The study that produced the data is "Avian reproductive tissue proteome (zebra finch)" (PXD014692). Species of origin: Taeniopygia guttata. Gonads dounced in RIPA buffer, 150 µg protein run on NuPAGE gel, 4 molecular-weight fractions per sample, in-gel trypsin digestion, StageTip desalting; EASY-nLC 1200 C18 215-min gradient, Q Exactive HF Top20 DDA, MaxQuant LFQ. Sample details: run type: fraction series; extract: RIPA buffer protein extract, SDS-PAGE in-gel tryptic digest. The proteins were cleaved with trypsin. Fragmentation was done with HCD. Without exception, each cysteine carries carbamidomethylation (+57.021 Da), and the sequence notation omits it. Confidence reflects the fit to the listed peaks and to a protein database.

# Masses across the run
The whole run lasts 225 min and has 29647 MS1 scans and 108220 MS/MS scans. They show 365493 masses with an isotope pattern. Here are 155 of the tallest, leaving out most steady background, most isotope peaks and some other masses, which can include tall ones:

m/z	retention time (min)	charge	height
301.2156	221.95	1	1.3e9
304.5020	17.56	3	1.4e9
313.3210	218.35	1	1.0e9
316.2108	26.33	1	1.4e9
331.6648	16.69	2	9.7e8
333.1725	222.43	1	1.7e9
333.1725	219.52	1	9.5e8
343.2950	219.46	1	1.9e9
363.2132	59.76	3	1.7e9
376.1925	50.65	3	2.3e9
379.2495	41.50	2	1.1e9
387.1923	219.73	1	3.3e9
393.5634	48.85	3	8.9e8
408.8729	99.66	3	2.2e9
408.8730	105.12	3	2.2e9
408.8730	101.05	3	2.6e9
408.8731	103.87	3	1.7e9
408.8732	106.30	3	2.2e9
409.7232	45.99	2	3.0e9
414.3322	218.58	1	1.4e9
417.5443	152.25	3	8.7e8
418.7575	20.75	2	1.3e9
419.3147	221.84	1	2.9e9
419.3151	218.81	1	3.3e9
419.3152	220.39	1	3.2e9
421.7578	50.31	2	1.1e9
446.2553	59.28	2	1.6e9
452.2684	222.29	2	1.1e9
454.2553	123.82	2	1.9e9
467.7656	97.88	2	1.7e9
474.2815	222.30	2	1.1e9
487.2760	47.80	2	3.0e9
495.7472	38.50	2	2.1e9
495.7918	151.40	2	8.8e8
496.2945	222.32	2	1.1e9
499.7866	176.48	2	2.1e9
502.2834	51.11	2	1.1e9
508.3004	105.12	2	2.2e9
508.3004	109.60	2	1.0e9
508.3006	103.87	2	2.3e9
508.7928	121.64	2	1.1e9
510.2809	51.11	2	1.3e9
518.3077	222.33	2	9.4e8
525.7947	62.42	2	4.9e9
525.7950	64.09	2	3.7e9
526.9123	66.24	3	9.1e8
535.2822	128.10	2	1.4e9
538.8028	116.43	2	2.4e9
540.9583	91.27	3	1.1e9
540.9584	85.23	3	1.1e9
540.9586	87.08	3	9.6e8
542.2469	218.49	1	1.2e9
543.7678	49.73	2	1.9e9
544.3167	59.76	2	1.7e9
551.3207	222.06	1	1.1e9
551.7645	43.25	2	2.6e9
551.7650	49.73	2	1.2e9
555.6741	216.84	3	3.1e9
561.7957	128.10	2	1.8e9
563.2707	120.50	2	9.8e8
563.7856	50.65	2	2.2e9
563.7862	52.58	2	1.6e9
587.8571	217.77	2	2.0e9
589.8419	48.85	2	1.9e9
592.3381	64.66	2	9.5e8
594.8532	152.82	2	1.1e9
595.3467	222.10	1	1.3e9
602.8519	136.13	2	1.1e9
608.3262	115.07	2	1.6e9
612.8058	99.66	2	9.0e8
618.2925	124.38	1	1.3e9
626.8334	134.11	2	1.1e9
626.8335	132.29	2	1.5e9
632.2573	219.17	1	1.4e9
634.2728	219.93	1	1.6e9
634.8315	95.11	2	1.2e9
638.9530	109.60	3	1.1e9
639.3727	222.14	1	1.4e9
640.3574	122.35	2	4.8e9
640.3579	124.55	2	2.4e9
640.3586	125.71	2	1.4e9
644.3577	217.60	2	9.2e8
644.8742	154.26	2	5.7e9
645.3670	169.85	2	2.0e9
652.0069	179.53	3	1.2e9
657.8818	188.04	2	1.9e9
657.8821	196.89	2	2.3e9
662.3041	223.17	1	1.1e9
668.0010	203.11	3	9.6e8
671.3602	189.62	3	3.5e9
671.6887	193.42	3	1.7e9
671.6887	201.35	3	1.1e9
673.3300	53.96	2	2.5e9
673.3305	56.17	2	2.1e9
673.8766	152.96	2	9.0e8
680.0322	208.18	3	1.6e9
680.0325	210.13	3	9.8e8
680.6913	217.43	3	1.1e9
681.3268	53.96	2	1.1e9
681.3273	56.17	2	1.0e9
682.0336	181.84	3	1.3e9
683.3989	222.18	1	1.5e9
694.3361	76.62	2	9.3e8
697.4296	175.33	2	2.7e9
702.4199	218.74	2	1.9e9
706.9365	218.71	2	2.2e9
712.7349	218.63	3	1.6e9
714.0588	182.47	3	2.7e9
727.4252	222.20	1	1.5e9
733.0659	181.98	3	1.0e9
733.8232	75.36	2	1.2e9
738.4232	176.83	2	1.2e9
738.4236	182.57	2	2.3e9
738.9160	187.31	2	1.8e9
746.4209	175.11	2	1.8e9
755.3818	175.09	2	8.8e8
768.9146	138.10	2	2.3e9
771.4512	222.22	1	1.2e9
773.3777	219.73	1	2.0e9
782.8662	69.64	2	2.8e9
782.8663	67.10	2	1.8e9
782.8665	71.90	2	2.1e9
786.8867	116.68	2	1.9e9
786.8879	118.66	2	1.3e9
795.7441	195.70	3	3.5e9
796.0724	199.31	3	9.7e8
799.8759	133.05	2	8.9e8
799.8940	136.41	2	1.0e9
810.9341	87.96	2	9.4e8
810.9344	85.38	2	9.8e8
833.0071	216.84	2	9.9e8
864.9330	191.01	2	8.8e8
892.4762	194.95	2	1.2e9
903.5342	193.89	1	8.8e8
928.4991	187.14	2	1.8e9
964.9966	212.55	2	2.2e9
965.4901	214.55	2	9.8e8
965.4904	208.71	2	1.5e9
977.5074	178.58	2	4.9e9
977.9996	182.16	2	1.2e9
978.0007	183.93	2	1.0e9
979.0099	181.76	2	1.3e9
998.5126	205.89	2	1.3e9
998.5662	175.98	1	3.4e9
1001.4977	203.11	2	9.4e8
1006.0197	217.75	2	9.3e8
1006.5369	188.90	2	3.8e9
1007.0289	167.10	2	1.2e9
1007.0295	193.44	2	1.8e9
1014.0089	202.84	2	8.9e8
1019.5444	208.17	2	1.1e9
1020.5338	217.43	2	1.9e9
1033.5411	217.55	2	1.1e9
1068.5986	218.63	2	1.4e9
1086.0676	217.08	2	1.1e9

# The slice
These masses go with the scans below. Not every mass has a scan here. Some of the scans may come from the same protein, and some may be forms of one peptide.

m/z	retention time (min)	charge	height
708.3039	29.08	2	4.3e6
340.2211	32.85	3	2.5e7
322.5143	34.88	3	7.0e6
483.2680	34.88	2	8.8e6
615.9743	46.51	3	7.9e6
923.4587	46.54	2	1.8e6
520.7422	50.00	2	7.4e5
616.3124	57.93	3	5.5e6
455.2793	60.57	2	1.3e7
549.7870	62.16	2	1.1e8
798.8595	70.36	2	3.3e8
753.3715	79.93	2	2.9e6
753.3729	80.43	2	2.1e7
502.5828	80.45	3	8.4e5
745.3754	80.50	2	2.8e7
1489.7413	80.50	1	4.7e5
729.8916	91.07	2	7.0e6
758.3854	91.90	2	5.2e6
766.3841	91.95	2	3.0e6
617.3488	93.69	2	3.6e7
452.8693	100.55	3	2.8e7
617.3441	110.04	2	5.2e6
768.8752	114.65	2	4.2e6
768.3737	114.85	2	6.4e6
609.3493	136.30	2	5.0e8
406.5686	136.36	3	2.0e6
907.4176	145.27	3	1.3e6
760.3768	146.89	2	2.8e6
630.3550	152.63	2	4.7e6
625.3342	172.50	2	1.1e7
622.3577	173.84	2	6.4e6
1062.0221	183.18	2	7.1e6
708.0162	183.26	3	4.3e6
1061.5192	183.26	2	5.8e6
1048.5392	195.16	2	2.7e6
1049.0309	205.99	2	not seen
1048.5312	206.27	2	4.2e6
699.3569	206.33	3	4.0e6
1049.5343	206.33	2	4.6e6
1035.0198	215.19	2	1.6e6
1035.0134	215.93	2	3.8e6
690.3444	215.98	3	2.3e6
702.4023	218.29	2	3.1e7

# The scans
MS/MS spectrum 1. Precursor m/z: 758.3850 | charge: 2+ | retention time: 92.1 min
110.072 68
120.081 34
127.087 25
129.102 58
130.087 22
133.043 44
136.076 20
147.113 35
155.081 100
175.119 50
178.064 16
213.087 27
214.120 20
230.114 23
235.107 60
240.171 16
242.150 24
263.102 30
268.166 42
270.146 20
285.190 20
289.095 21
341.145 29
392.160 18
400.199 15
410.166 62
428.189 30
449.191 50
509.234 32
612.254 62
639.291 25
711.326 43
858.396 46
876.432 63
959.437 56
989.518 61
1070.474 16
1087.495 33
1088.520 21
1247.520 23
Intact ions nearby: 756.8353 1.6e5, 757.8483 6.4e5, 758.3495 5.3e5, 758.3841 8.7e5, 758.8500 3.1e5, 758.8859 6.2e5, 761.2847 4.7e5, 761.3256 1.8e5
Peptide: [+26.0157]-EGQSVIGLQMGTNR
ID confidence: low
From: Transgelin (LOC100229272, A0A674H2J6), if the peptide is right
Assignments:
- 175.119: y1
- 213.087: b2
- 341.145: b3
- 410.166: b4-H2O
- 509.234: b5-H2O
- 876.432: y8
- 989.518: y9

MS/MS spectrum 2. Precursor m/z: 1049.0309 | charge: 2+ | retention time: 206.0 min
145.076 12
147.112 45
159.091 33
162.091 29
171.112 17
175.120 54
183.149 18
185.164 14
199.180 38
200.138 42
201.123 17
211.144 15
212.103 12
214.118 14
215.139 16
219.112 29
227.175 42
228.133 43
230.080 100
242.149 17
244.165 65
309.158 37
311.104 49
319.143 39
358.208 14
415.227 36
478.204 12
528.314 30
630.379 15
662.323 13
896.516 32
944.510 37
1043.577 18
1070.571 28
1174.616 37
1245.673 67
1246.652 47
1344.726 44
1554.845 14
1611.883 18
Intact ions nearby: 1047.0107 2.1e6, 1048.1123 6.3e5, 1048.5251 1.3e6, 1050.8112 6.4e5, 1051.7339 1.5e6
Peptide: YM[+15.9949]SSGPIVAMVWQGLDVVK picked at isotope +1
ID confidence: very high
From: Nucleoside diphosphate kinase (LOC100229249, A0A674GSY0)
Assignments:
- 147.112: y1
- 159.091: immonium W
- 311.104: b2
- 630.379: y6
- 944.510: y8
- 1043.577: y9
- 1174.616: y10
- 1245.673: y11
- 1344.726: y12
- 1554.845: y14
- 1611.883: y15

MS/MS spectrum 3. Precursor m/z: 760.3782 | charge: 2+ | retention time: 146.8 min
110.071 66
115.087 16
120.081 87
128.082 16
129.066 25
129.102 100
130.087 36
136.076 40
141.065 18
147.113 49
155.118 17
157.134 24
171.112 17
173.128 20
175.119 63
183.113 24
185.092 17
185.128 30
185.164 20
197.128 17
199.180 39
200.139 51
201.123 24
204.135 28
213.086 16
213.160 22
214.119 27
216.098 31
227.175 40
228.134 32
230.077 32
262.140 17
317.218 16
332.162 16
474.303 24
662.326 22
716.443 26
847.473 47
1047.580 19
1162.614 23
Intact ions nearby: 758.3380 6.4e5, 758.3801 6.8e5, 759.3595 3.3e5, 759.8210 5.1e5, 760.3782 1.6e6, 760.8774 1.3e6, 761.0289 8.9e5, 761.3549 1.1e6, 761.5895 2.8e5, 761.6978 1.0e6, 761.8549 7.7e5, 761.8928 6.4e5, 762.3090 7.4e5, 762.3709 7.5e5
Peptide: NDQDSLMEISVLR
ID confidence: very high
From: Avidin (LOC115491154, A0A674HBA6)
Assignments:
- 175.119: y1
- 230.077: b2
- 474.303: y4
- 847.473: y7
- 1047.580: y9
- 1162.614: y10

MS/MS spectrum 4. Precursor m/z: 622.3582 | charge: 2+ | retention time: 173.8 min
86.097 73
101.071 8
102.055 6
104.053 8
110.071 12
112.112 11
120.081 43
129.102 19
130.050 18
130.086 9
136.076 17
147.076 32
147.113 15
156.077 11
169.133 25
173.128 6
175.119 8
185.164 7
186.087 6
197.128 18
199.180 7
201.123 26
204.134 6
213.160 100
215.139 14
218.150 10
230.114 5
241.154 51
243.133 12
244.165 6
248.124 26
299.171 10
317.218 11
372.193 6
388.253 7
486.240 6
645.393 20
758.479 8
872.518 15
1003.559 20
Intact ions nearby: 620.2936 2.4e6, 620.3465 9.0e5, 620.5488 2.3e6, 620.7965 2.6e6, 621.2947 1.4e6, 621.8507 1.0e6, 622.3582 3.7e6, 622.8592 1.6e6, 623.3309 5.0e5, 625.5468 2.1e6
Peptide: [+26.0157]-TLMNLGSLAVAK
ID confidence: moderate
From: Transgelin (LOC100229272, A0A674H2J6), if the peptide is right
Assignments:
- 86.097: immonium L/I
- 104.053: immonium M
- 129.102: y1-H2O
- 130.086: y1-NH3
- 147.113: y1
- 201.123: y2-NH3
- 213.160: a2
- 218.150: y2
- 241.154: b2
- 317.218: y3
- 372.193: b3
- 388.253: y4
- 486.240: b4
- 645.393: y7
- 758.479: y8
- 872.518: y9
- 1003.559: y10

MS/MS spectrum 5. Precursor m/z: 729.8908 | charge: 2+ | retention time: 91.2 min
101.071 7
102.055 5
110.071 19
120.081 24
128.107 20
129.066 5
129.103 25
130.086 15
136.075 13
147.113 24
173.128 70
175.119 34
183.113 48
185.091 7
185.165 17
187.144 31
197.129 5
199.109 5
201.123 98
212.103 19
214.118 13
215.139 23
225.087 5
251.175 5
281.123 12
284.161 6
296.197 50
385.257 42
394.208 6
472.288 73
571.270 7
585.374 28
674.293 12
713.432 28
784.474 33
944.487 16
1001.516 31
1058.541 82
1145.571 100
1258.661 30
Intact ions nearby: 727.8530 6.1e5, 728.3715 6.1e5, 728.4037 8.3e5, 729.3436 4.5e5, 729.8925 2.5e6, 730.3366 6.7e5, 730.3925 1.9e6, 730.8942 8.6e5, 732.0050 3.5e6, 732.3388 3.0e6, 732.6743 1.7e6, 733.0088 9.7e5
Peptide: VTLSGGCAQISPLR
ID confidence: very high
From: Avidin (LOC115491154, A0A674HBA6)
Assignments:
- 101.071: immonium Q
- 173.128: a2
- 175.119: y1
- 183.113: b2-H2O
- 185.091: int SP
- 187.144: int TL-CO
- 197.129: int TL-H2O
- 201.123: b2
- 215.139: int TL
- 296.197: b3-H2O
- 385.257: y3
- 472.288: y4
- 585.374: y5
- 713.432: y6
- 784.474: y7
- 944.487: y8
- 1001.516: y9
- 1058.541: y10
- 1145.571: y11
- 1258.661: y12

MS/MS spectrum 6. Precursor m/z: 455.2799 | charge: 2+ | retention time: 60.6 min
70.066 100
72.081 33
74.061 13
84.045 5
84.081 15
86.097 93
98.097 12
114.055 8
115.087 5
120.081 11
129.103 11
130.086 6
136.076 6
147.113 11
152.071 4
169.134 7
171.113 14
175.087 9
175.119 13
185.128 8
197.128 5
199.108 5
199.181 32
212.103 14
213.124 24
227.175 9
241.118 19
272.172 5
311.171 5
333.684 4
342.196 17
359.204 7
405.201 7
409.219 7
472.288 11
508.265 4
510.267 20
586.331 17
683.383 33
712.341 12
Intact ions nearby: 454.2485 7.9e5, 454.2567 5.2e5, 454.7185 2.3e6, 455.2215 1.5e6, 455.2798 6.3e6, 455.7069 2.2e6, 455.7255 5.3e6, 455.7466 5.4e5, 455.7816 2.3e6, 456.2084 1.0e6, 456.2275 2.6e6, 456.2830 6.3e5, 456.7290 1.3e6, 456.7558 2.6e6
Peptide: ILPNLSPR
ID confidence: very high
From: Avidin (LOC115491154, A0A674HBA6)
Assignments:
- 70.066: immonium P
- 86.097: immonium L/I
- 175.119: y1
- 199.181: a2
- 212.103: int PN
- 227.175: b2
- 272.172: y2
- 333.684: y6-NH3++
- 342.196: y6++
- 359.204: y3
- 472.288: y4
- 586.331: y5
- 683.383: y6

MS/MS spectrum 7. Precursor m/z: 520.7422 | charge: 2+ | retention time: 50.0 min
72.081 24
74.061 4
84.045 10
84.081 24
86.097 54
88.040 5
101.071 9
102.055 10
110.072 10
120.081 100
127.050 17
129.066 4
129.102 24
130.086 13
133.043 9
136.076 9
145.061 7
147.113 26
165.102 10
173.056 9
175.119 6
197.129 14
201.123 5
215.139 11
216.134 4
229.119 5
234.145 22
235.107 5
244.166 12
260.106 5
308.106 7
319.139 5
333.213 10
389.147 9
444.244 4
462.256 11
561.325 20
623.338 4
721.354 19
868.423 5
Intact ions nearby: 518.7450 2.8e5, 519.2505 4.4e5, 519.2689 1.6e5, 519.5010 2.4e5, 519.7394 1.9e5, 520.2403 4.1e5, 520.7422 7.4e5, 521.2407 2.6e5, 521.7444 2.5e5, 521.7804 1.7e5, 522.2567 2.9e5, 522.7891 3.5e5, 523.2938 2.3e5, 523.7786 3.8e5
Peptide: GDFCVEVSK
ID confidence: very high
From: Nucleoside diphosphate kinase (LOC100229249, A0A674GSY0)
Assignments:
- 72.081: immonium V
- 84.045: immonium E-H2O
- 84.081: immonium K-NH3
- 88.040: immonium D
- 102.055: immonium E
- 120.081: immonium F
- 129.102: y1-H2O
- 130.086: y1-NH3
- 133.043: immonium C(cam)
- 145.061: a2
- 147.113: y1
- 173.056: b2
- 201.123: int VE-CO
- 216.134: y2-H2O
- 229.119: int VE
- 234.145: y2
- 260.106: int CV
- 308.106: int FC
- 333.213: y3
- 389.147: int CVE
- 444.244: y4-H2O
- 462.256: y4
- 561.325: y5
- 721.354: y6
- 868.423: y7

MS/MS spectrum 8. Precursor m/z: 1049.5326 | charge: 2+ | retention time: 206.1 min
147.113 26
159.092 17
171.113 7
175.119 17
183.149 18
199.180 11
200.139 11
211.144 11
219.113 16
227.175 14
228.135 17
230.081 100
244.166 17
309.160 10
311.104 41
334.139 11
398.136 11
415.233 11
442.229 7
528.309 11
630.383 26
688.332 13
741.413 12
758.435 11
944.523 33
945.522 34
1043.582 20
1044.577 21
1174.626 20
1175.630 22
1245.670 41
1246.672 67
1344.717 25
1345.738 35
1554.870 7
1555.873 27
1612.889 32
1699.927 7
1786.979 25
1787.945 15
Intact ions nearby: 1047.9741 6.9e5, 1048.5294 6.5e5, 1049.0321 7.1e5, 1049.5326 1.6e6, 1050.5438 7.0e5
Peptide: YM[+15.9949]SSGPIVAMVWQGLDVVK picked at isotope +2
ID confidence: very high
From: Nucleoside diphosphate kinase (LOC100229249, A0A674GSY0)
Assignments:
- 147.113: y1
- 159.092: immonium W
- 311.104: b2
- 334.139: b3-CH4SO
- 398.136: b3
- 415.233: int IVAM
- 630.383: y6
- 688.332: b7-CH4SO
- 741.413: y7-NH3
- 758.435: y7
- 944.523: y8
- 945.522: y8 13C
- 1043.582: y9
- 1044.577: y9 13C
- 1174.626: y10
- 1175.630: y10 13C
- 1245.670: y11
- 1246.672: y11 13C
- 1344.717: y12
- 1554.870: y14
- 1555.873: y14 13C

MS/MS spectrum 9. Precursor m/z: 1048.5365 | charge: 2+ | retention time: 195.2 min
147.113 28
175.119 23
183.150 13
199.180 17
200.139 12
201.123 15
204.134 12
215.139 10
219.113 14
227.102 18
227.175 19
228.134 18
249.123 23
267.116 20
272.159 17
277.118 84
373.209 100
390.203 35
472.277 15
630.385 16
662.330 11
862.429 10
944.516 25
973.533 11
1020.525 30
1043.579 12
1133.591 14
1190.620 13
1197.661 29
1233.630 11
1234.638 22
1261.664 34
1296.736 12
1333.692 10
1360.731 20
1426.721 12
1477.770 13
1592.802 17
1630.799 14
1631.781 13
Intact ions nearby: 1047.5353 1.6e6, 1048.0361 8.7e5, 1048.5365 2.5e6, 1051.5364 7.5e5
Peptide: YMSSGPIVAM[+15.9949]VWQGLDVVK
ID confidence: high
From: Nucleoside diphosphate kinase (LOC100229249, A0A674GSY0)
Assignments:
- 147.113: y1
- 267.116: a2
- 630.385: y6
- 944.516: y8
- 1043.579: y9
- 1190.620: y10
- 1197.661: y11-CH4SO
- 1261.664: y11
- 1296.736: y12-CH4SO
- 1360.731: y12

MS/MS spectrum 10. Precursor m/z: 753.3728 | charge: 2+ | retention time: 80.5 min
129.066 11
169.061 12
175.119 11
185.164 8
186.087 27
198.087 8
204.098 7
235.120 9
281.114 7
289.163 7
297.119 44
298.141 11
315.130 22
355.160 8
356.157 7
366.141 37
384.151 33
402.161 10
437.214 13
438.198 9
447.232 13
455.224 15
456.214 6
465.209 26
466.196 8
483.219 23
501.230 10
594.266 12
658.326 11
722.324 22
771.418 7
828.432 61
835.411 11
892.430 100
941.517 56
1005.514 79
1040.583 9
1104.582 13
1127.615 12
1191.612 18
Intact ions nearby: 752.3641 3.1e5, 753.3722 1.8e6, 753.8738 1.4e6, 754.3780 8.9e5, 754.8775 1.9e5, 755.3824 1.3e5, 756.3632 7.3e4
Peptide: EGQSVIGLQM[+15.9949]GTNR
ID confidence: very high
From: Transgelin (LOC100229272, A0A674H2J6)
Assignments:
- 169.061: b2-H2O
- 175.119: y1
- 186.087: int GQ
- 289.163: y2
- 297.119: b3-H2O
- 315.130: b3
- 384.151: b4-H2O
- 402.161: b4
- 447.232: y4
- 483.219: b5-H2O
- 501.230: b5
- 594.266: y5
- 658.326: y6-CH4SO
- 722.324: y6
- 828.432: y8-CH4SO
- 835.411: y7
- 892.430: y8
- 941.517: y9-CH4SO
- 1005.514: y9
- 1040.583: y10-CH4SO
- 1104.582: y10
- 1127.615: y11-CH4SO
- 1191.612: y11

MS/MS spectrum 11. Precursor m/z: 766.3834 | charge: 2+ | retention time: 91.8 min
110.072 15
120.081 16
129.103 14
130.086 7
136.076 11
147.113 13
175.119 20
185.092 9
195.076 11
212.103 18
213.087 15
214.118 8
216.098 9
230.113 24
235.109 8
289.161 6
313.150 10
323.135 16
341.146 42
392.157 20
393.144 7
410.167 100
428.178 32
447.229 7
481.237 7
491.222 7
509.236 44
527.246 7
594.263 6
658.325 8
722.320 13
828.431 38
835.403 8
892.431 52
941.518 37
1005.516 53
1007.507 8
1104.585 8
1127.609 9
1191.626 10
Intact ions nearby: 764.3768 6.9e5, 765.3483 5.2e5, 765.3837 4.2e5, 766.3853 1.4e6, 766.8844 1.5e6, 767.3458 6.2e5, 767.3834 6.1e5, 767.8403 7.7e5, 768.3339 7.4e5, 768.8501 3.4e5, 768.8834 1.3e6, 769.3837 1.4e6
Compared with scan 10, the neutral mass is about 26.02 Da heavier. Shared peaks include scan 10's y4, y5, y6, y7, y8, y9, y10 and y11. Moved by the same mass: that scan's b3 to 341.146, b4 to 428.178, b5 to 527.246.
Peptide: [+26.0157]-EGQSVIGLQM[+15.9949]GTNR
ID confidence: high
From: Transgelin (LOC100229272, A0A674H2J6)
Assignments:
- 175.119: y1
- 185.092: a2
- 195.076: b2-H2O
- 213.087: b2
- 216.098: int QS
- 289.161: y2
- 313.150: a3
- 323.135: b3-H2O
- 341.146: b3
- 410.167: b4-H2O
- 428.178: b4
- 447.229: y4
- 509.236: b5-H2O
- 527.246: b5
- 594.263: y5
- 658.325: y6-CH4SO
- 722.320: y6
- 828.431: y8-CH4SO
- 835.403: y7
- 892.431: y8
- 941.518: y9-CH4SO
- 1005.516: y9
- 1104.585: y10
- 1127.609: y11-CH4SO
- 1191.626: y11

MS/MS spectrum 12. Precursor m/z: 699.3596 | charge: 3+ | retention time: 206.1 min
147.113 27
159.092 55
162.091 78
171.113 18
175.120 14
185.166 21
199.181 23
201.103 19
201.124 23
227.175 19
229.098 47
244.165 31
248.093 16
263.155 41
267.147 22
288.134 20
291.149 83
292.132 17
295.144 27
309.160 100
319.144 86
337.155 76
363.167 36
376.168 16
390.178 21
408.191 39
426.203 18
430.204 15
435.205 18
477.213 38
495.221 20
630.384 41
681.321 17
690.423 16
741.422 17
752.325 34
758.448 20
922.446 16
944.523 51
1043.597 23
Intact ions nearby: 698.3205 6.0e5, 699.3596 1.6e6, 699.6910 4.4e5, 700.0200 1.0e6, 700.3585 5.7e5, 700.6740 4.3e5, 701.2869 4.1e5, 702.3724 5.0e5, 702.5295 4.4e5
The same neutral mass as scan 9, at another charge, but 11 min later. A modification may sit on another residue here, which would move the fragments between the two sites. Shared peaks include scan 9's y1, y6, y8 and y9.
Peptide: YM[+15.9949]SSGPIVAMVWQGLDVVK
ID confidence: high
From: Nucleoside diphosphate kinase (LOC100229249, A0A674GSY0)
Assignments:
- 147.113: y1
- 159.092: immonium W
- 630.384: y6
- 741.422: y7-NH3
- 752.325: b7
- 758.448: y7
- 922.446: b9
- 944.523: y8
- 1043.597: y9

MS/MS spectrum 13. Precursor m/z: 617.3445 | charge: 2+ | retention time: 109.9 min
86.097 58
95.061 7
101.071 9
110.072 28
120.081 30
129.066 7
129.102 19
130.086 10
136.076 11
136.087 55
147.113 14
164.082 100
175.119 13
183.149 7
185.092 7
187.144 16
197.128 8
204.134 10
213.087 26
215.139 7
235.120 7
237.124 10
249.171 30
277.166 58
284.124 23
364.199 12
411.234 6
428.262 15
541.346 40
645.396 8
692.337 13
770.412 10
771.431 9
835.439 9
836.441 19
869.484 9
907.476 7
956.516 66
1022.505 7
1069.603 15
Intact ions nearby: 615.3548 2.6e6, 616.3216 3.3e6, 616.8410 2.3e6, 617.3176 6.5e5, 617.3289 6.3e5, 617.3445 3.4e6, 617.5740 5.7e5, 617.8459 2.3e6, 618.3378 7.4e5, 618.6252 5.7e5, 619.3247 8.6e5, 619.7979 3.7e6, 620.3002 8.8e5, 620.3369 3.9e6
Peptide: TLM[+15.9949]NLGSLAVAK
ID confidence: high
From: Transgelin (LOC100229272, A0A674H2J6)
Assignments:
- 86.097: immonium L/I
- 129.102: y1-H2O
- 130.086: y1-NH3
- 147.113: y1
- 187.144: a2
- 197.128: b2-H2O
- 215.139: b2
- 645.396: y7

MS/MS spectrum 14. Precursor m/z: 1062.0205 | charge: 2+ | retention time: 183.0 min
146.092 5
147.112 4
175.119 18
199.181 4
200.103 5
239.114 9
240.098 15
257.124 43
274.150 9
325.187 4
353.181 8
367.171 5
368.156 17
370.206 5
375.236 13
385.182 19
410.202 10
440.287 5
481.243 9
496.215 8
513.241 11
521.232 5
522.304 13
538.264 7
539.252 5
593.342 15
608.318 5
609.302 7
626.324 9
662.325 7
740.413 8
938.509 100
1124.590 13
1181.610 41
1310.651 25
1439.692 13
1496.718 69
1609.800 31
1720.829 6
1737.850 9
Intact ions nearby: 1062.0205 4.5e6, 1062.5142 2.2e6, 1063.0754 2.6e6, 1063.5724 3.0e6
Peptide: GAQQQLGEEGWPTFAFTVR picked at isotope +1
ID confidence: very high
From: Avidin (LOC115491154, A0A674HBA6)
Assignments:
- 175.119: y1
- 200.103: int AQ
- 239.114: b3-H2O
- 240.098: b3-NH3
- 257.124: b3
- 367.171: b4-H2O
- 368.156: b4-NH3
- 370.206: int QQL
- 375.236: y3
- 385.182: b4
- 496.215: b5-NH3
- 513.241: b5
- 522.304: y4
- 593.342: y5
- 608.318: b6-H2O
- 609.302: b6-NH3
- 626.324: b6
- 740.413: y6
- 938.509: y8
- 1124.590: y9
- 1181.610: y10
- 1310.651: y11
- 1439.692: y12
- 1496.718: y13
- 1609.800: y14
- 1720.829: y15-NH3
- 1737.850: y15

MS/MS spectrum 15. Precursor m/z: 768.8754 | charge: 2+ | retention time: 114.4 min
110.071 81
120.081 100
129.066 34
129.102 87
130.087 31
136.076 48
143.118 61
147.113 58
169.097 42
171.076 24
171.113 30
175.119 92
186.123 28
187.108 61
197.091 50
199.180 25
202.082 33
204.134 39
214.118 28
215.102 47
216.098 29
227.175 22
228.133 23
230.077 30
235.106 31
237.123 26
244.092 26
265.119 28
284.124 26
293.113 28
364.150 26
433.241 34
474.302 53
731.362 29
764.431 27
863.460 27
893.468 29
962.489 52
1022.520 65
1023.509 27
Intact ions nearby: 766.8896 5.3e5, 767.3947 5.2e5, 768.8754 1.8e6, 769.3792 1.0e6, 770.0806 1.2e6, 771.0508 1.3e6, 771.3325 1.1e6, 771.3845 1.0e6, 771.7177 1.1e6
Peptide: NDQDSLM[+15.9949]EISVLR picked at isotope +1
ID confidence: low
From: Avidin (LOC115491154, A0A674HBA6), if the peptide is right
Assignments:
- 175.119: y1
- 202.082: a2
- 230.077: b2
- 474.302: y4
- 863.460: y7

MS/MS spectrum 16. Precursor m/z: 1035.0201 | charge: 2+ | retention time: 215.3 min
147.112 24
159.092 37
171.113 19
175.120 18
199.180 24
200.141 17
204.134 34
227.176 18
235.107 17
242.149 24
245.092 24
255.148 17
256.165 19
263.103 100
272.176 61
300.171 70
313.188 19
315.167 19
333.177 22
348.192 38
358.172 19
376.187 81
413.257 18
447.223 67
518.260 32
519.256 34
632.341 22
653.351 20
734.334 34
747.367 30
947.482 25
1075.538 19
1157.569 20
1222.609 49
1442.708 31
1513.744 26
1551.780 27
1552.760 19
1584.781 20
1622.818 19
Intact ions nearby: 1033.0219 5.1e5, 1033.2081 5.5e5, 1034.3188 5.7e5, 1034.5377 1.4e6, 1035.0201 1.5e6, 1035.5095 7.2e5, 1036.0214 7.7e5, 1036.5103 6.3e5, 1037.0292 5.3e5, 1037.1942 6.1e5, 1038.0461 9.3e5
Peptide: [+42.0106]-YGIAATDIFQTVDLWEGK
ID confidence: high
From: Transgelin (LOC100229272, A0A674H2J6)
Assignments:
- 147.112: y1
- 159.092: immonium W
- 171.113: int GI
- 204.134: y2
- 235.107: a2
- 242.149: int GIA
- 245.092: b2-H2O
- 256.165: int IAA
- 263.103: b2
- 272.176: int LW-CO
- 300.171: int LW
- 313.188: int GIAA
- 315.167: y3-H2O
- 333.177: y3
- 348.192: a3
- 358.172: b3-H2O
- 376.187: b3
- 447.223: b4
- 518.260: b5
- 519.256: y4
- 632.341: y5
- 734.334: b7
- 747.367: y6
- 947.482: y8
- 1075.538: y9
- 1222.609: y10
- 1551.780: y13
- 1622.818: y14

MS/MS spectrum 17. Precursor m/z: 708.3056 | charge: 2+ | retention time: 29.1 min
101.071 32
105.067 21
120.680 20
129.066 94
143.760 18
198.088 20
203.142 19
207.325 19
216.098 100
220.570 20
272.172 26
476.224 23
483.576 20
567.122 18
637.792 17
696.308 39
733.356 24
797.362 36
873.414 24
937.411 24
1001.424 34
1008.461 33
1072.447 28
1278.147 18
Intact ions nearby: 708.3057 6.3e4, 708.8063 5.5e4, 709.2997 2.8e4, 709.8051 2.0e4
Peptide: GASQAGM[+15.9949]TGYGM[+15.9949]PR
ID confidence: moderate
From: Transgelin (LOC100229272, A0A674H2J6), if the peptide is right
Assignments:
- 101.071: a2
- 129.066: b2
- 198.088: b3-H2O
- 216.098: b3
- 272.172: y2
- 476.224: y4
- 696.308: y6
- 797.362: y7
- 1001.424: y9
- 1008.461: y10-CH4SO
- 1072.447: y10

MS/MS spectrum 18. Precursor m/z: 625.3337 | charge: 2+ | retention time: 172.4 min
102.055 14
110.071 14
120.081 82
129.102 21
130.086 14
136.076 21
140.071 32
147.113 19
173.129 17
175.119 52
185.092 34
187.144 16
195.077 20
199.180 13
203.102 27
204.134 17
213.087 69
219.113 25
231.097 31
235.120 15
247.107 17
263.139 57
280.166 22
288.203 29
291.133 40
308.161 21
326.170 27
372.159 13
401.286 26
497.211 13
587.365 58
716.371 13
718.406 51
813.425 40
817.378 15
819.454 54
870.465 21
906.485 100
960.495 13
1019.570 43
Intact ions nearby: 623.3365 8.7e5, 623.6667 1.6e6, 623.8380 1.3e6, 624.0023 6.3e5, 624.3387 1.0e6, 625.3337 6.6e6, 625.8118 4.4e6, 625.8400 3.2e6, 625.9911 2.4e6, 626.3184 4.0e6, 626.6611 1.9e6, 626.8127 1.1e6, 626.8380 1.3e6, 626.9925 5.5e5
Peptide: ETLSTMWLLR
ID confidence: very high
From: Avidin (LOC115491154, A0A674HBA6)
Assignments:
- 102.055: a1
- 175.119: y1
- 203.102: a2
- 213.087: b2-H2O
- 231.097: b2
- 288.203: y2
- 326.170: b3-H2O
- 401.286: y3
- 587.365: y4
- 718.406: y5
- 819.454: y6
- 906.485: y7
- 1019.570: y8

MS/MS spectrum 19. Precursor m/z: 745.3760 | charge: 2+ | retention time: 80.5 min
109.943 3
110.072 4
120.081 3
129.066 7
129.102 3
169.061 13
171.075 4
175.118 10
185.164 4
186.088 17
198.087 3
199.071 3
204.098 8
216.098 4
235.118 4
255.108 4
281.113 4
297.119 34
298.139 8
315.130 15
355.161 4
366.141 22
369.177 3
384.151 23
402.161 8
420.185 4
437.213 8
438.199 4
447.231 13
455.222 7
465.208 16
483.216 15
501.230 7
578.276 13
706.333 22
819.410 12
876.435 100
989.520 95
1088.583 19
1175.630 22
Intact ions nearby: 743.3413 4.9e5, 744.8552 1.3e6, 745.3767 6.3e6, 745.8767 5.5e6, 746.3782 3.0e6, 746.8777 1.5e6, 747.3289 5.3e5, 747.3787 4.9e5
Against scan 10, this peptide measures about 15.99 Da lighter. Shared peaks include that scan's b3, b4, b5, y1 and y4. Moved by the same mass: that scan's y5 to 578.276, y6 to 706.333, y7 to 819.410, y8 to 876.435, y9 to 989.520.
Peptide: EGQSVIGLQMGTNR
ID confidence: very high
From: Transgelin (LOC100229272, A0A674H2J6)
Assignments:
- 169.061: b2-H2O
- 175.118: y1
- 186.088: int GQ
- 198.087: int QS-H2O
- 216.098: int QS
- 297.119: b3-H2O
- 315.130: b3
- 384.151: b4-H2O
- 402.161: b4
- 447.231: y4
- 483.216: b5-H2O
- 501.230: b5
- 578.276: y5
- 706.333: y6
- 819.410: y7
- 876.435: y8
- 989.520: y9
- 1088.583: y10
- 1175.630: y11

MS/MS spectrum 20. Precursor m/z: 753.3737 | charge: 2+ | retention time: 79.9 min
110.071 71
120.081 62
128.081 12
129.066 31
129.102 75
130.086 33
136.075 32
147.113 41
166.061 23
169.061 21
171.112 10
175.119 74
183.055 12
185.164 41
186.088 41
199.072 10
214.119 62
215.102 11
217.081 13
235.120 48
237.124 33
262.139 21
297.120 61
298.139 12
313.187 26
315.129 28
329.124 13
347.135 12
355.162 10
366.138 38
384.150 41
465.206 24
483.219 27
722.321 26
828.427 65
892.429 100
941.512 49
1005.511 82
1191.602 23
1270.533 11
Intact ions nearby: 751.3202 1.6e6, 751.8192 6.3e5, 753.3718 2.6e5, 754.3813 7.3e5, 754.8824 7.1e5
The same precursor as scan 10. The peaks in common include scan 10's b3, y1, y6, y8, y9 and y11.
Peptide: EGQSVIGLQM[+15.9949]GTNR
ID confidence: high
From: Transgelin (LOC100229272, A0A674H2J6)
Assignments:
- 169.061: b2-H2O
- 175.119: y1
- 297.120: b3-H2O
- 315.129: b3
- 384.150: b4-H2O
- 483.219: b5-H2O
- 722.321: y6
- 828.427: y8-CH4SO
- 892.429: y8
- 941.512: y9-CH4SO
- 1005.511: y9
- 1191.602: y11

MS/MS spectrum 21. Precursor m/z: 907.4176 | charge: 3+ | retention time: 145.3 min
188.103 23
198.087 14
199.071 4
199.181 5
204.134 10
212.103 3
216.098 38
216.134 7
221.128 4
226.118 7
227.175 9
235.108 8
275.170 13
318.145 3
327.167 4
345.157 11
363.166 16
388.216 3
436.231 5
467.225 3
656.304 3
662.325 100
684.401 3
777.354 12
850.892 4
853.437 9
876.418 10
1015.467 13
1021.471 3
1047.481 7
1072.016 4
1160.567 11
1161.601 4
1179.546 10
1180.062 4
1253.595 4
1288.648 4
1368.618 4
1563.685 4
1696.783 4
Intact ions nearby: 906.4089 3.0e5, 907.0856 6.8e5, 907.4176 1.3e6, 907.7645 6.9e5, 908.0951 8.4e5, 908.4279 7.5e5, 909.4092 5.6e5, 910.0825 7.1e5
Peptide: NTFSQLSELHCDKFHVDPENFR
ID confidence: moderate
Assignments:
- 188.103: a2
- 198.087: b2-H2O
- 199.071: b2-NH3
- 216.098: b2
- 235.108: int FS
- 345.157: b3-H2O
- 363.166: b3
- 436.231: y3
- 467.225: int SELH
- 662.325: y5
- 777.354: y6
- 850.892: y13++
- 876.418: y7
- 1015.467: y16++
- 1021.471: b17-NH3++
- 1072.016: y17++
- 1160.567: y9
- 1179.546: y19++
- 1288.648: y10
- 1563.685: y12

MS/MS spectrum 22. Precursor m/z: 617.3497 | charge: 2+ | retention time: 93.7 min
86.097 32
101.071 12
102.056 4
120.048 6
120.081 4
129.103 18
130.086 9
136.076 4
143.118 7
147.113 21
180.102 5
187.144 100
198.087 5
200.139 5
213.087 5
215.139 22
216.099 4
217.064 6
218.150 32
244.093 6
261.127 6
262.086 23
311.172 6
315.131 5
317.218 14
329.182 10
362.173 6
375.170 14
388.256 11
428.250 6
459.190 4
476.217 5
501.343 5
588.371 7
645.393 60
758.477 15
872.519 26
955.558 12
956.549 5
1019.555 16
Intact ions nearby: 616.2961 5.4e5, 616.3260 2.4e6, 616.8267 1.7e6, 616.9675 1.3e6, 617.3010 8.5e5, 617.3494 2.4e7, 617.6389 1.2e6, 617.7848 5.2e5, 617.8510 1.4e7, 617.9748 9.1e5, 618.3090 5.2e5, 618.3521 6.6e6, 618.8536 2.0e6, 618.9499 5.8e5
The same precursor as scan 13, but 16 min earlier. Shared peaks include scan 13's b2, y1 and y7.
Peptide: TLM[+15.9949]NLGSLAVAK
ID confidence: very high
From: Transgelin (LOC100229272, A0A674H2J6)
Assignments:
- 86.097: immonium L/I
- 129.103: y1-H2O
- 130.086: y1-NH3
- 147.113: y1
- 187.144: a2
- 200.139: y2-H2O
- 215.139: b2
- 218.150: y2
- 261.127: int LM[+15.9949]
- 262.086: int M[+15.9949]N
- 317.218: y3
- 329.182: int GSLA
- 362.173: b3
- 375.170: int LM[+15.9949]N
- 388.256: y4
- 428.250: y9-NH3++
- 459.190: b4-NH3
- 476.217: b4
- 501.343: y5
- 588.371: y6
- 645.393: y7
- 758.477: y8
- 872.519: y9
- 955.558: y10-CH4SO
- 1019.555: y10

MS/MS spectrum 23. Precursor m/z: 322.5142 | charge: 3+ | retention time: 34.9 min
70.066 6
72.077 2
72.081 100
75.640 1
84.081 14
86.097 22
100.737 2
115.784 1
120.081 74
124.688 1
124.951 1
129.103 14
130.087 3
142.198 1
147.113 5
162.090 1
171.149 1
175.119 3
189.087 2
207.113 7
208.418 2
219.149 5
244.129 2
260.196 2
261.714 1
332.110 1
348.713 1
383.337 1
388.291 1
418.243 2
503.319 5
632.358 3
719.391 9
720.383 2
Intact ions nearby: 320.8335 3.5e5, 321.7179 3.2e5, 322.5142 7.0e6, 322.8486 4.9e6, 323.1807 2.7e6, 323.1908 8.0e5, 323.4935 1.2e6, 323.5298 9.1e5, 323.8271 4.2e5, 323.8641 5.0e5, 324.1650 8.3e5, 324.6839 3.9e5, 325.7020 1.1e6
Peptide: VFSEDKLK
ID confidence: very high
From: Transgelin (LOC100229272, A0A674H2J6)
Assignments:
- 72.081: immonium V
- 84.081: immonium K-NH3
- 86.097: immonium L/I
- 120.081: immonium F
- 129.103: y1-H2O
- 130.087: y1-NH3
- 147.113: y1
- 219.149: a2
- 244.129: int DK
- 260.196: y2
- 332.110: int SED
- 388.291: y3
- 503.319: y4
- 632.358: y5
- 719.391: y6

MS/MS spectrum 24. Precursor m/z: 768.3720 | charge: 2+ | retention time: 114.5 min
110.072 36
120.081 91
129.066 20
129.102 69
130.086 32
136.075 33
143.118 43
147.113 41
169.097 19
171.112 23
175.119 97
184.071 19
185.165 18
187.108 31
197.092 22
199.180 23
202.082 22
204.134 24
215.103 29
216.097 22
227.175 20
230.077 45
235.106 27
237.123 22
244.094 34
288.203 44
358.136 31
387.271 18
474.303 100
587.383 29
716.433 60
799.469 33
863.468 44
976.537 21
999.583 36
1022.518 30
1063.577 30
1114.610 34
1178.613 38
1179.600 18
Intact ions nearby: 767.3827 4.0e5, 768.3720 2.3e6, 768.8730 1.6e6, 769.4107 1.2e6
Compared with scan 3, the neutral mass is about 15.99 Da heavier. Shared peaks include scan 3's b2, y1 and y4. Moved by the same mass: that scan's y7 to 863.468, y9 to 1063.577, y10 to 1178.613.
Peptide: NDQDSLM[+15.9949]EISVLR
ID confidence: very high
From: Avidin (LOC115491154, A0A674HBA6)
Assignments:
- 169.097: int SV-H2O
- 175.119: y1
- 187.108: int SV
- 202.082: a2
- 216.097: int DQ-CO
- 230.077: b2
- 244.094: int DQ
- 288.203: y2
- 358.136: b3
- 387.271: y3
- 474.303: y4
- 587.383: y5
- 716.433: y6
- 799.469: y7-CH4SO
- 863.468: y7
- 976.537: y8
- 999.583: y9-CH4SO
- 1063.577: y9
- 1114.610: y10-CH4SO
- 1178.613: y10

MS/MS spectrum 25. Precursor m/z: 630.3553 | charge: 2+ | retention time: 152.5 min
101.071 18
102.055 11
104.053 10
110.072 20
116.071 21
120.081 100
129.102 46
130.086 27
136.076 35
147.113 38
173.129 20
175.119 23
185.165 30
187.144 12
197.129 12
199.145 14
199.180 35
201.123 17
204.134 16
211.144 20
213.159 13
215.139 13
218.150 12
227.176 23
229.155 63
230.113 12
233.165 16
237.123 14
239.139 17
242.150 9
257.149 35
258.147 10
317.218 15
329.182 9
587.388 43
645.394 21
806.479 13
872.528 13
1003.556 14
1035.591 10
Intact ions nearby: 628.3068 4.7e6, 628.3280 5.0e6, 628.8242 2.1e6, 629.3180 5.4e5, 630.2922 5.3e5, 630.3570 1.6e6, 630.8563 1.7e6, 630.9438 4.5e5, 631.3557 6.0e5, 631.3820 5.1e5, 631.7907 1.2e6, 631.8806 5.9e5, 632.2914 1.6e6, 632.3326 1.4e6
Against scan 22, the neutral mass is about 26.01 Da heavier. Recurring here: scan 22's y1, y2, y3, y7 and y9.
Peptide: [+42.0106]-TLMNLGSLAVAK
ID confidence: moderate
From: Transgelin (LOC100229272, A0A674H2J6), if the peptide is right
Assignments:
- 104.053: immonium M
- 116.071: a1
- 129.102: y1-H2O
- 130.086: y1-NH3
- 147.113: y1
- 201.123: y2-NH3
- 218.150: y2
- 229.155: a2
- 239.139: b2-H2O
- 242.150: int AVA
- 257.149: b2
- 317.218: y3
- 329.182: int GSLA
- 645.394: y7
- 872.528: y9
- 1003.556: y10

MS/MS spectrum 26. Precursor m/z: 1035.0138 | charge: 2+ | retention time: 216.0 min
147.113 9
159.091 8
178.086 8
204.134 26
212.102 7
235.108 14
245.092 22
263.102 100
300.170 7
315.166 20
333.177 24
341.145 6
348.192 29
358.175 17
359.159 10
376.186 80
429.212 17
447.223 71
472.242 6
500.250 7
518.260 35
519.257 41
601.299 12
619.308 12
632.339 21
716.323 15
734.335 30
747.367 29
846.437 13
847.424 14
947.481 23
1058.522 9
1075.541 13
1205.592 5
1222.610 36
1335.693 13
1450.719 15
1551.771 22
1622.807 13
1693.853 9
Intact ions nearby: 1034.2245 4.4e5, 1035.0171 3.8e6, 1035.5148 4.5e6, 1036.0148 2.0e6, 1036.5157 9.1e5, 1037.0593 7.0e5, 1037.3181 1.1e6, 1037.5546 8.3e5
Same precursor as scan 16. Recurring here: scan 16's y4, y5, y6, y8, y9, y10, y13 and y14.
Peptide: [+42.0106]-YGIAATDIFQTVDLWEGK
ID confidence: moderate
From: Transgelin (LOC100229272, A0A674H2J6), if the peptide is right
Assignments:
- 147.113: y1
- 159.091: immonium W
- 178.086: a1
- 204.134: y2
- 235.108: a2
- 245.092: b2-H2O
- 263.102: b2
- 300.170: int LW
- 315.166: y3-H2O
- 333.177: y3
- 348.192: a3
- 358.175: b3-H2O
- 376.186: b3
- 429.212: b4-H2O
- 447.223: b4
- 500.250: b5-H2O
- 518.260: b5
- 519.257: y4
- 601.299: b6-H2O
- 619.308: b6
- 632.339: y5
- 716.323: b7-H2O
- 734.335: b7
- 747.367: y6
- 846.437: y7
- 847.424: b8
- 947.481: y8
- 1058.522: y9-NH3
- 1075.541: y9
- 1205.592: b11-H2O
- 1222.610: y10
- 1335.693: y11
- 1450.719: y12
- 1551.771: y13
- 1622.807: y14
- 1693.853: y15

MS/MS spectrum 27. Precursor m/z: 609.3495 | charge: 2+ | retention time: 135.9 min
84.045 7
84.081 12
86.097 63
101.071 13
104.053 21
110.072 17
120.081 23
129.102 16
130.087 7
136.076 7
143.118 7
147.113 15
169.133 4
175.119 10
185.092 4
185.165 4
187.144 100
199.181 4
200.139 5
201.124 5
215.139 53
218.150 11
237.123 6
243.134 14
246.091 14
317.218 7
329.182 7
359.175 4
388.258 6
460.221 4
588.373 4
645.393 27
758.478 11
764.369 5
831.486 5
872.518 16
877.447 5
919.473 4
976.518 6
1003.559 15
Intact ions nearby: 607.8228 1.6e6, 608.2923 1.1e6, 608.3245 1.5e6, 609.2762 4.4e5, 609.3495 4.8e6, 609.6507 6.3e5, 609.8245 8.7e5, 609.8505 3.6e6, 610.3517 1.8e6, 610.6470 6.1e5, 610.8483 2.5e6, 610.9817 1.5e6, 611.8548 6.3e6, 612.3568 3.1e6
Against scan 13, this peptide measures about 15.99 Da lighter. Recurring here: that scan's b2, y1 and y7.
Peptide: TLMNLGSLAVAK
ID confidence: very high
From: Transgelin (LOC100229272, A0A674H2J6)
Assignments:
- 84.081: immonium K-NH3
- 86.097: immonium L/I
- 104.053: immonium M
- 129.102: y1-H2O
- 130.087: y1-NH3
- 147.113: y1
- 187.144: a2
- 200.139: y2-H2O
- 201.124: y2-NH3
- 215.139: b2
- 218.150: y2
- 246.091: int MN
- 317.218: y3
- 329.182: int GSLA
- 359.175: int LMN
- 388.258: y4
- 460.221: b4
- 588.373: y6
- 645.393: y7
- 758.478: y8
- 872.518: y9
- 1003.559: y10

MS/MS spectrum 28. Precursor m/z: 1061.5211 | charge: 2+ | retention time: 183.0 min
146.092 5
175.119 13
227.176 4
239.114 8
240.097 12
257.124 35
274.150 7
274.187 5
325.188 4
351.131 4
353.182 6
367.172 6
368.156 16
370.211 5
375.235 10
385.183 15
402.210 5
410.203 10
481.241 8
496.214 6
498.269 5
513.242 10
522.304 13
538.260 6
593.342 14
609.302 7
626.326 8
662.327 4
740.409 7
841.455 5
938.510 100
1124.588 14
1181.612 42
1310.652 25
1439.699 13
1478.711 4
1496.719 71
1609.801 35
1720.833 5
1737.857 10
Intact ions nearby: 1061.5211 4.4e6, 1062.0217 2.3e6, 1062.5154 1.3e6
Peptide: GAQQQLGEEGWPTFAFTVR
ID confidence: very high
From: Avidin (LOC115491154, A0A674HBA6)
Assignments:
- 175.119: y1
- 239.114: b3-H2O
- 240.097: b3-NH3
- 257.124: b3
- 274.187: y2
- 367.172: b4-H2O
- 368.156: b4-NH3
- 370.211: int QQL
- 375.235: y3
- 385.183: b4
- 496.214: b5-NH3
- 498.269: int QQQL
- 513.242: b5
- 522.304: y4
- 593.342: y5
- 609.302: b6-NH3
- 626.326: b6
- 740.409: y6
- 841.455: y7
- 938.510: y8
- 1124.588: y9
- 1181.612: y10
- 1310.652: y11
- 1439.699: y12
- 1478.711: y13-H2O
- 1496.719: y13
- 1609.801: y14
- 1720.833: y15-NH3
- 1737.857: y15

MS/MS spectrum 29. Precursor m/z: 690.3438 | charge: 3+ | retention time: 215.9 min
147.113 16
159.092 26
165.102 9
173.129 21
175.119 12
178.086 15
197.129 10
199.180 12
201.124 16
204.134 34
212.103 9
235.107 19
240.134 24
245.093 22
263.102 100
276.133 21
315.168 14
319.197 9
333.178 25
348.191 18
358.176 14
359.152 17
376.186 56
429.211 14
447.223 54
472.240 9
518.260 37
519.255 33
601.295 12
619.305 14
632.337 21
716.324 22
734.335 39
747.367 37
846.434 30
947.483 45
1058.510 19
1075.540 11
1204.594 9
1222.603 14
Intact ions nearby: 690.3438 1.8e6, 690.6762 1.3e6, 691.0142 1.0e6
Same neutral mass as scan 16, at another charge. The peaks in common include scan 16's y2, y3, y4, y5, y6, y8, y9 and y10.
Peptide: [+42.0106]-YGIAATDIFQTVDLWEGK
ID confidence: high
From: Transgelin (LOC100229272, A0A674H2J6)
Assignments:
- 147.113: y1
- 159.092: immonium W
- 173.129: int TV-CO
- 178.086: a1
- 201.124: int TV
- 204.134: y2
- 235.107: a2
- 245.093: b2-H2O
- 263.102: b2
- 276.133: int FQ
- 315.168: y3-H2O
- 333.178: y3
- 348.191: a3
- 358.176: b3-H2O
- 376.186: b3
- 429.211: b4-H2O
- 447.223: b4
- 518.260: b5
- 519.255: y4
- 601.295: b6-H2O
- 619.305: b6
- 632.337: y5
- 716.324: b7-H2O
- 734.335: b7
- 747.367: y6
- 846.434: y7
- 947.483: y8
- 1058.510: y9-NH3
- 1075.540: y9
- 1204.594: y10-H2O
- 1222.603: y10

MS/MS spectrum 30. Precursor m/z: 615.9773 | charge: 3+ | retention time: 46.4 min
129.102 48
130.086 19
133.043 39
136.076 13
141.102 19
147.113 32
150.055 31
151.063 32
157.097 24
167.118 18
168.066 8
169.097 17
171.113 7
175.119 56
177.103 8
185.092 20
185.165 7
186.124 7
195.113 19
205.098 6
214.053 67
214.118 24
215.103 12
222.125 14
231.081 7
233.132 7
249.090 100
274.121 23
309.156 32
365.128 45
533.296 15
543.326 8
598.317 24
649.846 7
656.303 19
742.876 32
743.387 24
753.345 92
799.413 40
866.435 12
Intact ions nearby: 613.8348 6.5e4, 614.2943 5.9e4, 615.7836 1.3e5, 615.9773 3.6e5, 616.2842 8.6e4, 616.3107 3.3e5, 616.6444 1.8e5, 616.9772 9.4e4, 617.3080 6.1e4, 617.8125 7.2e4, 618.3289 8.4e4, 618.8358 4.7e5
Peptide: TM[+15.9949]IGETNPAESRPGTIR
ID confidence: high
From: Nucleoside diphosphate kinase (LOC100229249, A0A674GSY0)
Assignments:
- 175.119: y1
- 185.092: b2-CH4SO
- 186.124: y3-H2O++
- 231.081: b2-H2O
- 249.090: b2
- 533.296: y10-H2O++
- 543.326: y5
- 649.846: y12++
- 742.876: y14++
- 799.413: y15++

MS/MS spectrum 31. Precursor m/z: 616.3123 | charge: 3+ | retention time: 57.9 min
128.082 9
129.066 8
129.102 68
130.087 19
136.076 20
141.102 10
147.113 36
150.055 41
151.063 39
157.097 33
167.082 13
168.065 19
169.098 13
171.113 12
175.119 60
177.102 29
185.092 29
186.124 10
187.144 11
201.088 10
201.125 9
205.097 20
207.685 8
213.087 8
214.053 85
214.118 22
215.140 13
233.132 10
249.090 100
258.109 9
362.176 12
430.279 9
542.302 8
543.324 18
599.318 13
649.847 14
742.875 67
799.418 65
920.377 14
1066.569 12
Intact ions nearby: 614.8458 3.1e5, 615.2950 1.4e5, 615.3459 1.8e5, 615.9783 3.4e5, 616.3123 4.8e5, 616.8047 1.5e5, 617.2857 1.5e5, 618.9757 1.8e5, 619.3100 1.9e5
Peptide: TM[+15.9949]IGETNPAESRPGTIR picked at isotope +1
ID confidence: high
From: Nucleoside diphosphate kinase (LOC100229249, A0A674GSY0)
Assignments:
- 175.119: y1
- 185.092: b2-CH4SO
- 186.124: y3-H2O++
- 249.090: b2
- 362.176: b3
- 542.302: y10++
- 543.324: y5
- 599.318: y11++
- 649.847: y12++
- 742.875: y14++
- 799.418: y15++
- 1066.569: y10-NH3

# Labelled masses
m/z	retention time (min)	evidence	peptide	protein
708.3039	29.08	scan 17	GASQAGM[+15.9949]TGYGM[+15.9949]PR (uncertain)	Transgelin (A0A674H2J6), if the peptide is right
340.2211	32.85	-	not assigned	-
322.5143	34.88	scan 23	VFSEDKLK	Transgelin (A0A674H2J6)
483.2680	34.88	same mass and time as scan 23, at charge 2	VFSEDKLK	Transgelin (A0A674H2J6)
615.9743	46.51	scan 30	TM[+15.9949]IGETNPAESRPGTIR	Nucleoside diphosphate kinase (A0A674GSY0)
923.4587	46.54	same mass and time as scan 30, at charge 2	TM[+15.9949]IGETNPAESRPGTIR	Nucleoside diphosphate kinase (A0A674GSY0)
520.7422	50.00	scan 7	GDFCVEVSK	Nucleoside diphosphate kinase (A0A674GSY0)
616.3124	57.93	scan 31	TM[+15.9949]IGETNPAESRPGTIR picked at isotope +1	Nucleoside diphosphate kinase (A0A674GSY0)
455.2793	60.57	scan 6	ILPNLSPR	Avidin (A0A674HBA6)
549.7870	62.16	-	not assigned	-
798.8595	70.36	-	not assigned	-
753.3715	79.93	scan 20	EGQSVIGLQM[+15.9949]GTNR	Transgelin (A0A674H2J6)
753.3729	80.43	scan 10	EGQSVIGLQM[+15.9949]GTNR	Transgelin (A0A674H2J6)
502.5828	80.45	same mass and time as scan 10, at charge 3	EGQSVIGLQM[+15.9949]GTNR	Transgelin (A0A674H2J6)
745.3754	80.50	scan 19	EGQSVIGLQMGTNR	Transgelin (A0A674H2J6)
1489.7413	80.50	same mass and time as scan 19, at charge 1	EGQSVIGLQMGTNR	Transgelin (A0A674H2J6)
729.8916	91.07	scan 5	VTLSGGCAQISPLR	Avidin (A0A674HBA6)
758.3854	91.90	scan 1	[+26.0157]-EGQSVIGLQMGTNR (only a guess)	Transgelin (A0A674H2J6), if the peptide is right
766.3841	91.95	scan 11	[+26.0157]-EGQSVIGLQM[+15.9949]GTNR	Transgelin (A0A674H2J6)
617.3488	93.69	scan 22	TLM[+15.9949]NLGSLAVAK	Transgelin (A0A674H2J6)
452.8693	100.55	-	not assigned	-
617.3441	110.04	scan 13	TLM[+15.9949]NLGSLAVAK	Transgelin (A0A674H2J6)
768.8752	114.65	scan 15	NDQDSLM[+15.9949]EISVLR picked at isotope +1 (uncertain)	Avidin (A0A674HBA6), if the peptide is right
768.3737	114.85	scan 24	NDQDSLM[+15.9949]EISVLR	Avidin (A0A674HBA6)
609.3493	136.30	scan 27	TLMNLGSLAVAK	Transgelin (A0A674H2J6)
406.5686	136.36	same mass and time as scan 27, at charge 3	TLMNLGSLAVAK	Transgelin (A0A674H2J6)
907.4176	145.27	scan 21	NTFSQLSELHCDKFHVDPENFR (uncertain)	-
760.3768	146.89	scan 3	NDQDSLMEISVLR	Avidin (A0A674HBA6)
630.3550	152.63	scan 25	[+42.0106]-TLMNLGSLAVAK (uncertain)	Transgelin (A0A674H2J6), if the peptide is right
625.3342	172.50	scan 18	ETLSTMWLLR	Avidin (A0A674HBA6)
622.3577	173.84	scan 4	[+26.0157]-TLMNLGSLAVAK (uncertain)	Transgelin (A0A674H2J6), if the peptide is right
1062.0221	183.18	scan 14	GAQQQLGEEGWPTFAFTVR picked at isotope +1	Avidin (A0A674HBA6)
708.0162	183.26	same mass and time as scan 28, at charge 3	GAQQQLGEEGWPTFAFTVR	Avidin (A0A674HBA6)
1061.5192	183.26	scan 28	GAQQQLGEEGWPTFAFTVR	Avidin (A0A674HBA6)
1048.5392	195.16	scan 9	YMSSGPIVAM[+15.9949]VWQGLDVVK	Nucleoside diphosphate kinase (A0A674GSY0)
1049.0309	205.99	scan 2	YM[+15.9949]SSGPIVAMVWQGLDVVK picked at isotope +1	Nucleoside diphosphate kinase (A0A674GSY0)
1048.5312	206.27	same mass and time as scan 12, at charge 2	YM[+15.9949]SSGPIVAMVWQGLDVVK	Nucleoside diphosphate kinase (A0A674GSY0)
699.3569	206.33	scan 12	YM[+15.9949]SSGPIVAMVWQGLDVVK	Nucleoside diphosphate kinase (A0A674GSY0)
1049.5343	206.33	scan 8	YM[+15.9949]SSGPIVAMVWQGLDVVK picked at isotope +2	Nucleoside diphosphate kinase (A0A674GSY0)
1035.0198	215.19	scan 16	[+42.0106]-YGIAATDIFQTVDLWEGK	Transgelin (A0A674H2J6)
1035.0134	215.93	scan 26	[+42.0106]-YGIAATDIFQTVDLWEGK (uncertain)	Transgelin (A0A674H2J6), if the peptide is right
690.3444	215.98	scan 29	[+42.0106]-YGIAATDIFQTVDLWEGK	Transgelin (A0A674H2J6)
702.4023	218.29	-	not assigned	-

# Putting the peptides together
- Scans 2, 7, 8, 9, 12, 30 and 31: 3 peptides of Nucleoside diphosphate kinase (LOC100229249, A0A674GSY0). These scans cover residues 113-131 and 135-160 of its 198 residues.
- Scans 3, 5, 6, 14, 18, 24 and 28: 5 peptides of Avidin (LOC115491154, A0A674HBA6). These scans cover residues 107-119, 132-164, 187-196 and 226-233 of its 242 residues. Scan 15 may belong here too.
- Scans 10, 11, 13, 16, 19, 20, 22, 23, 27 and 29: 4 peptides of Transgelin (LOC100229272, A0A674H2J6). These scans cover residues 190-207, 215-226 and 248-269 of its 286 residues. Scans 1, 4, 17, 25 and 26 may belong here too.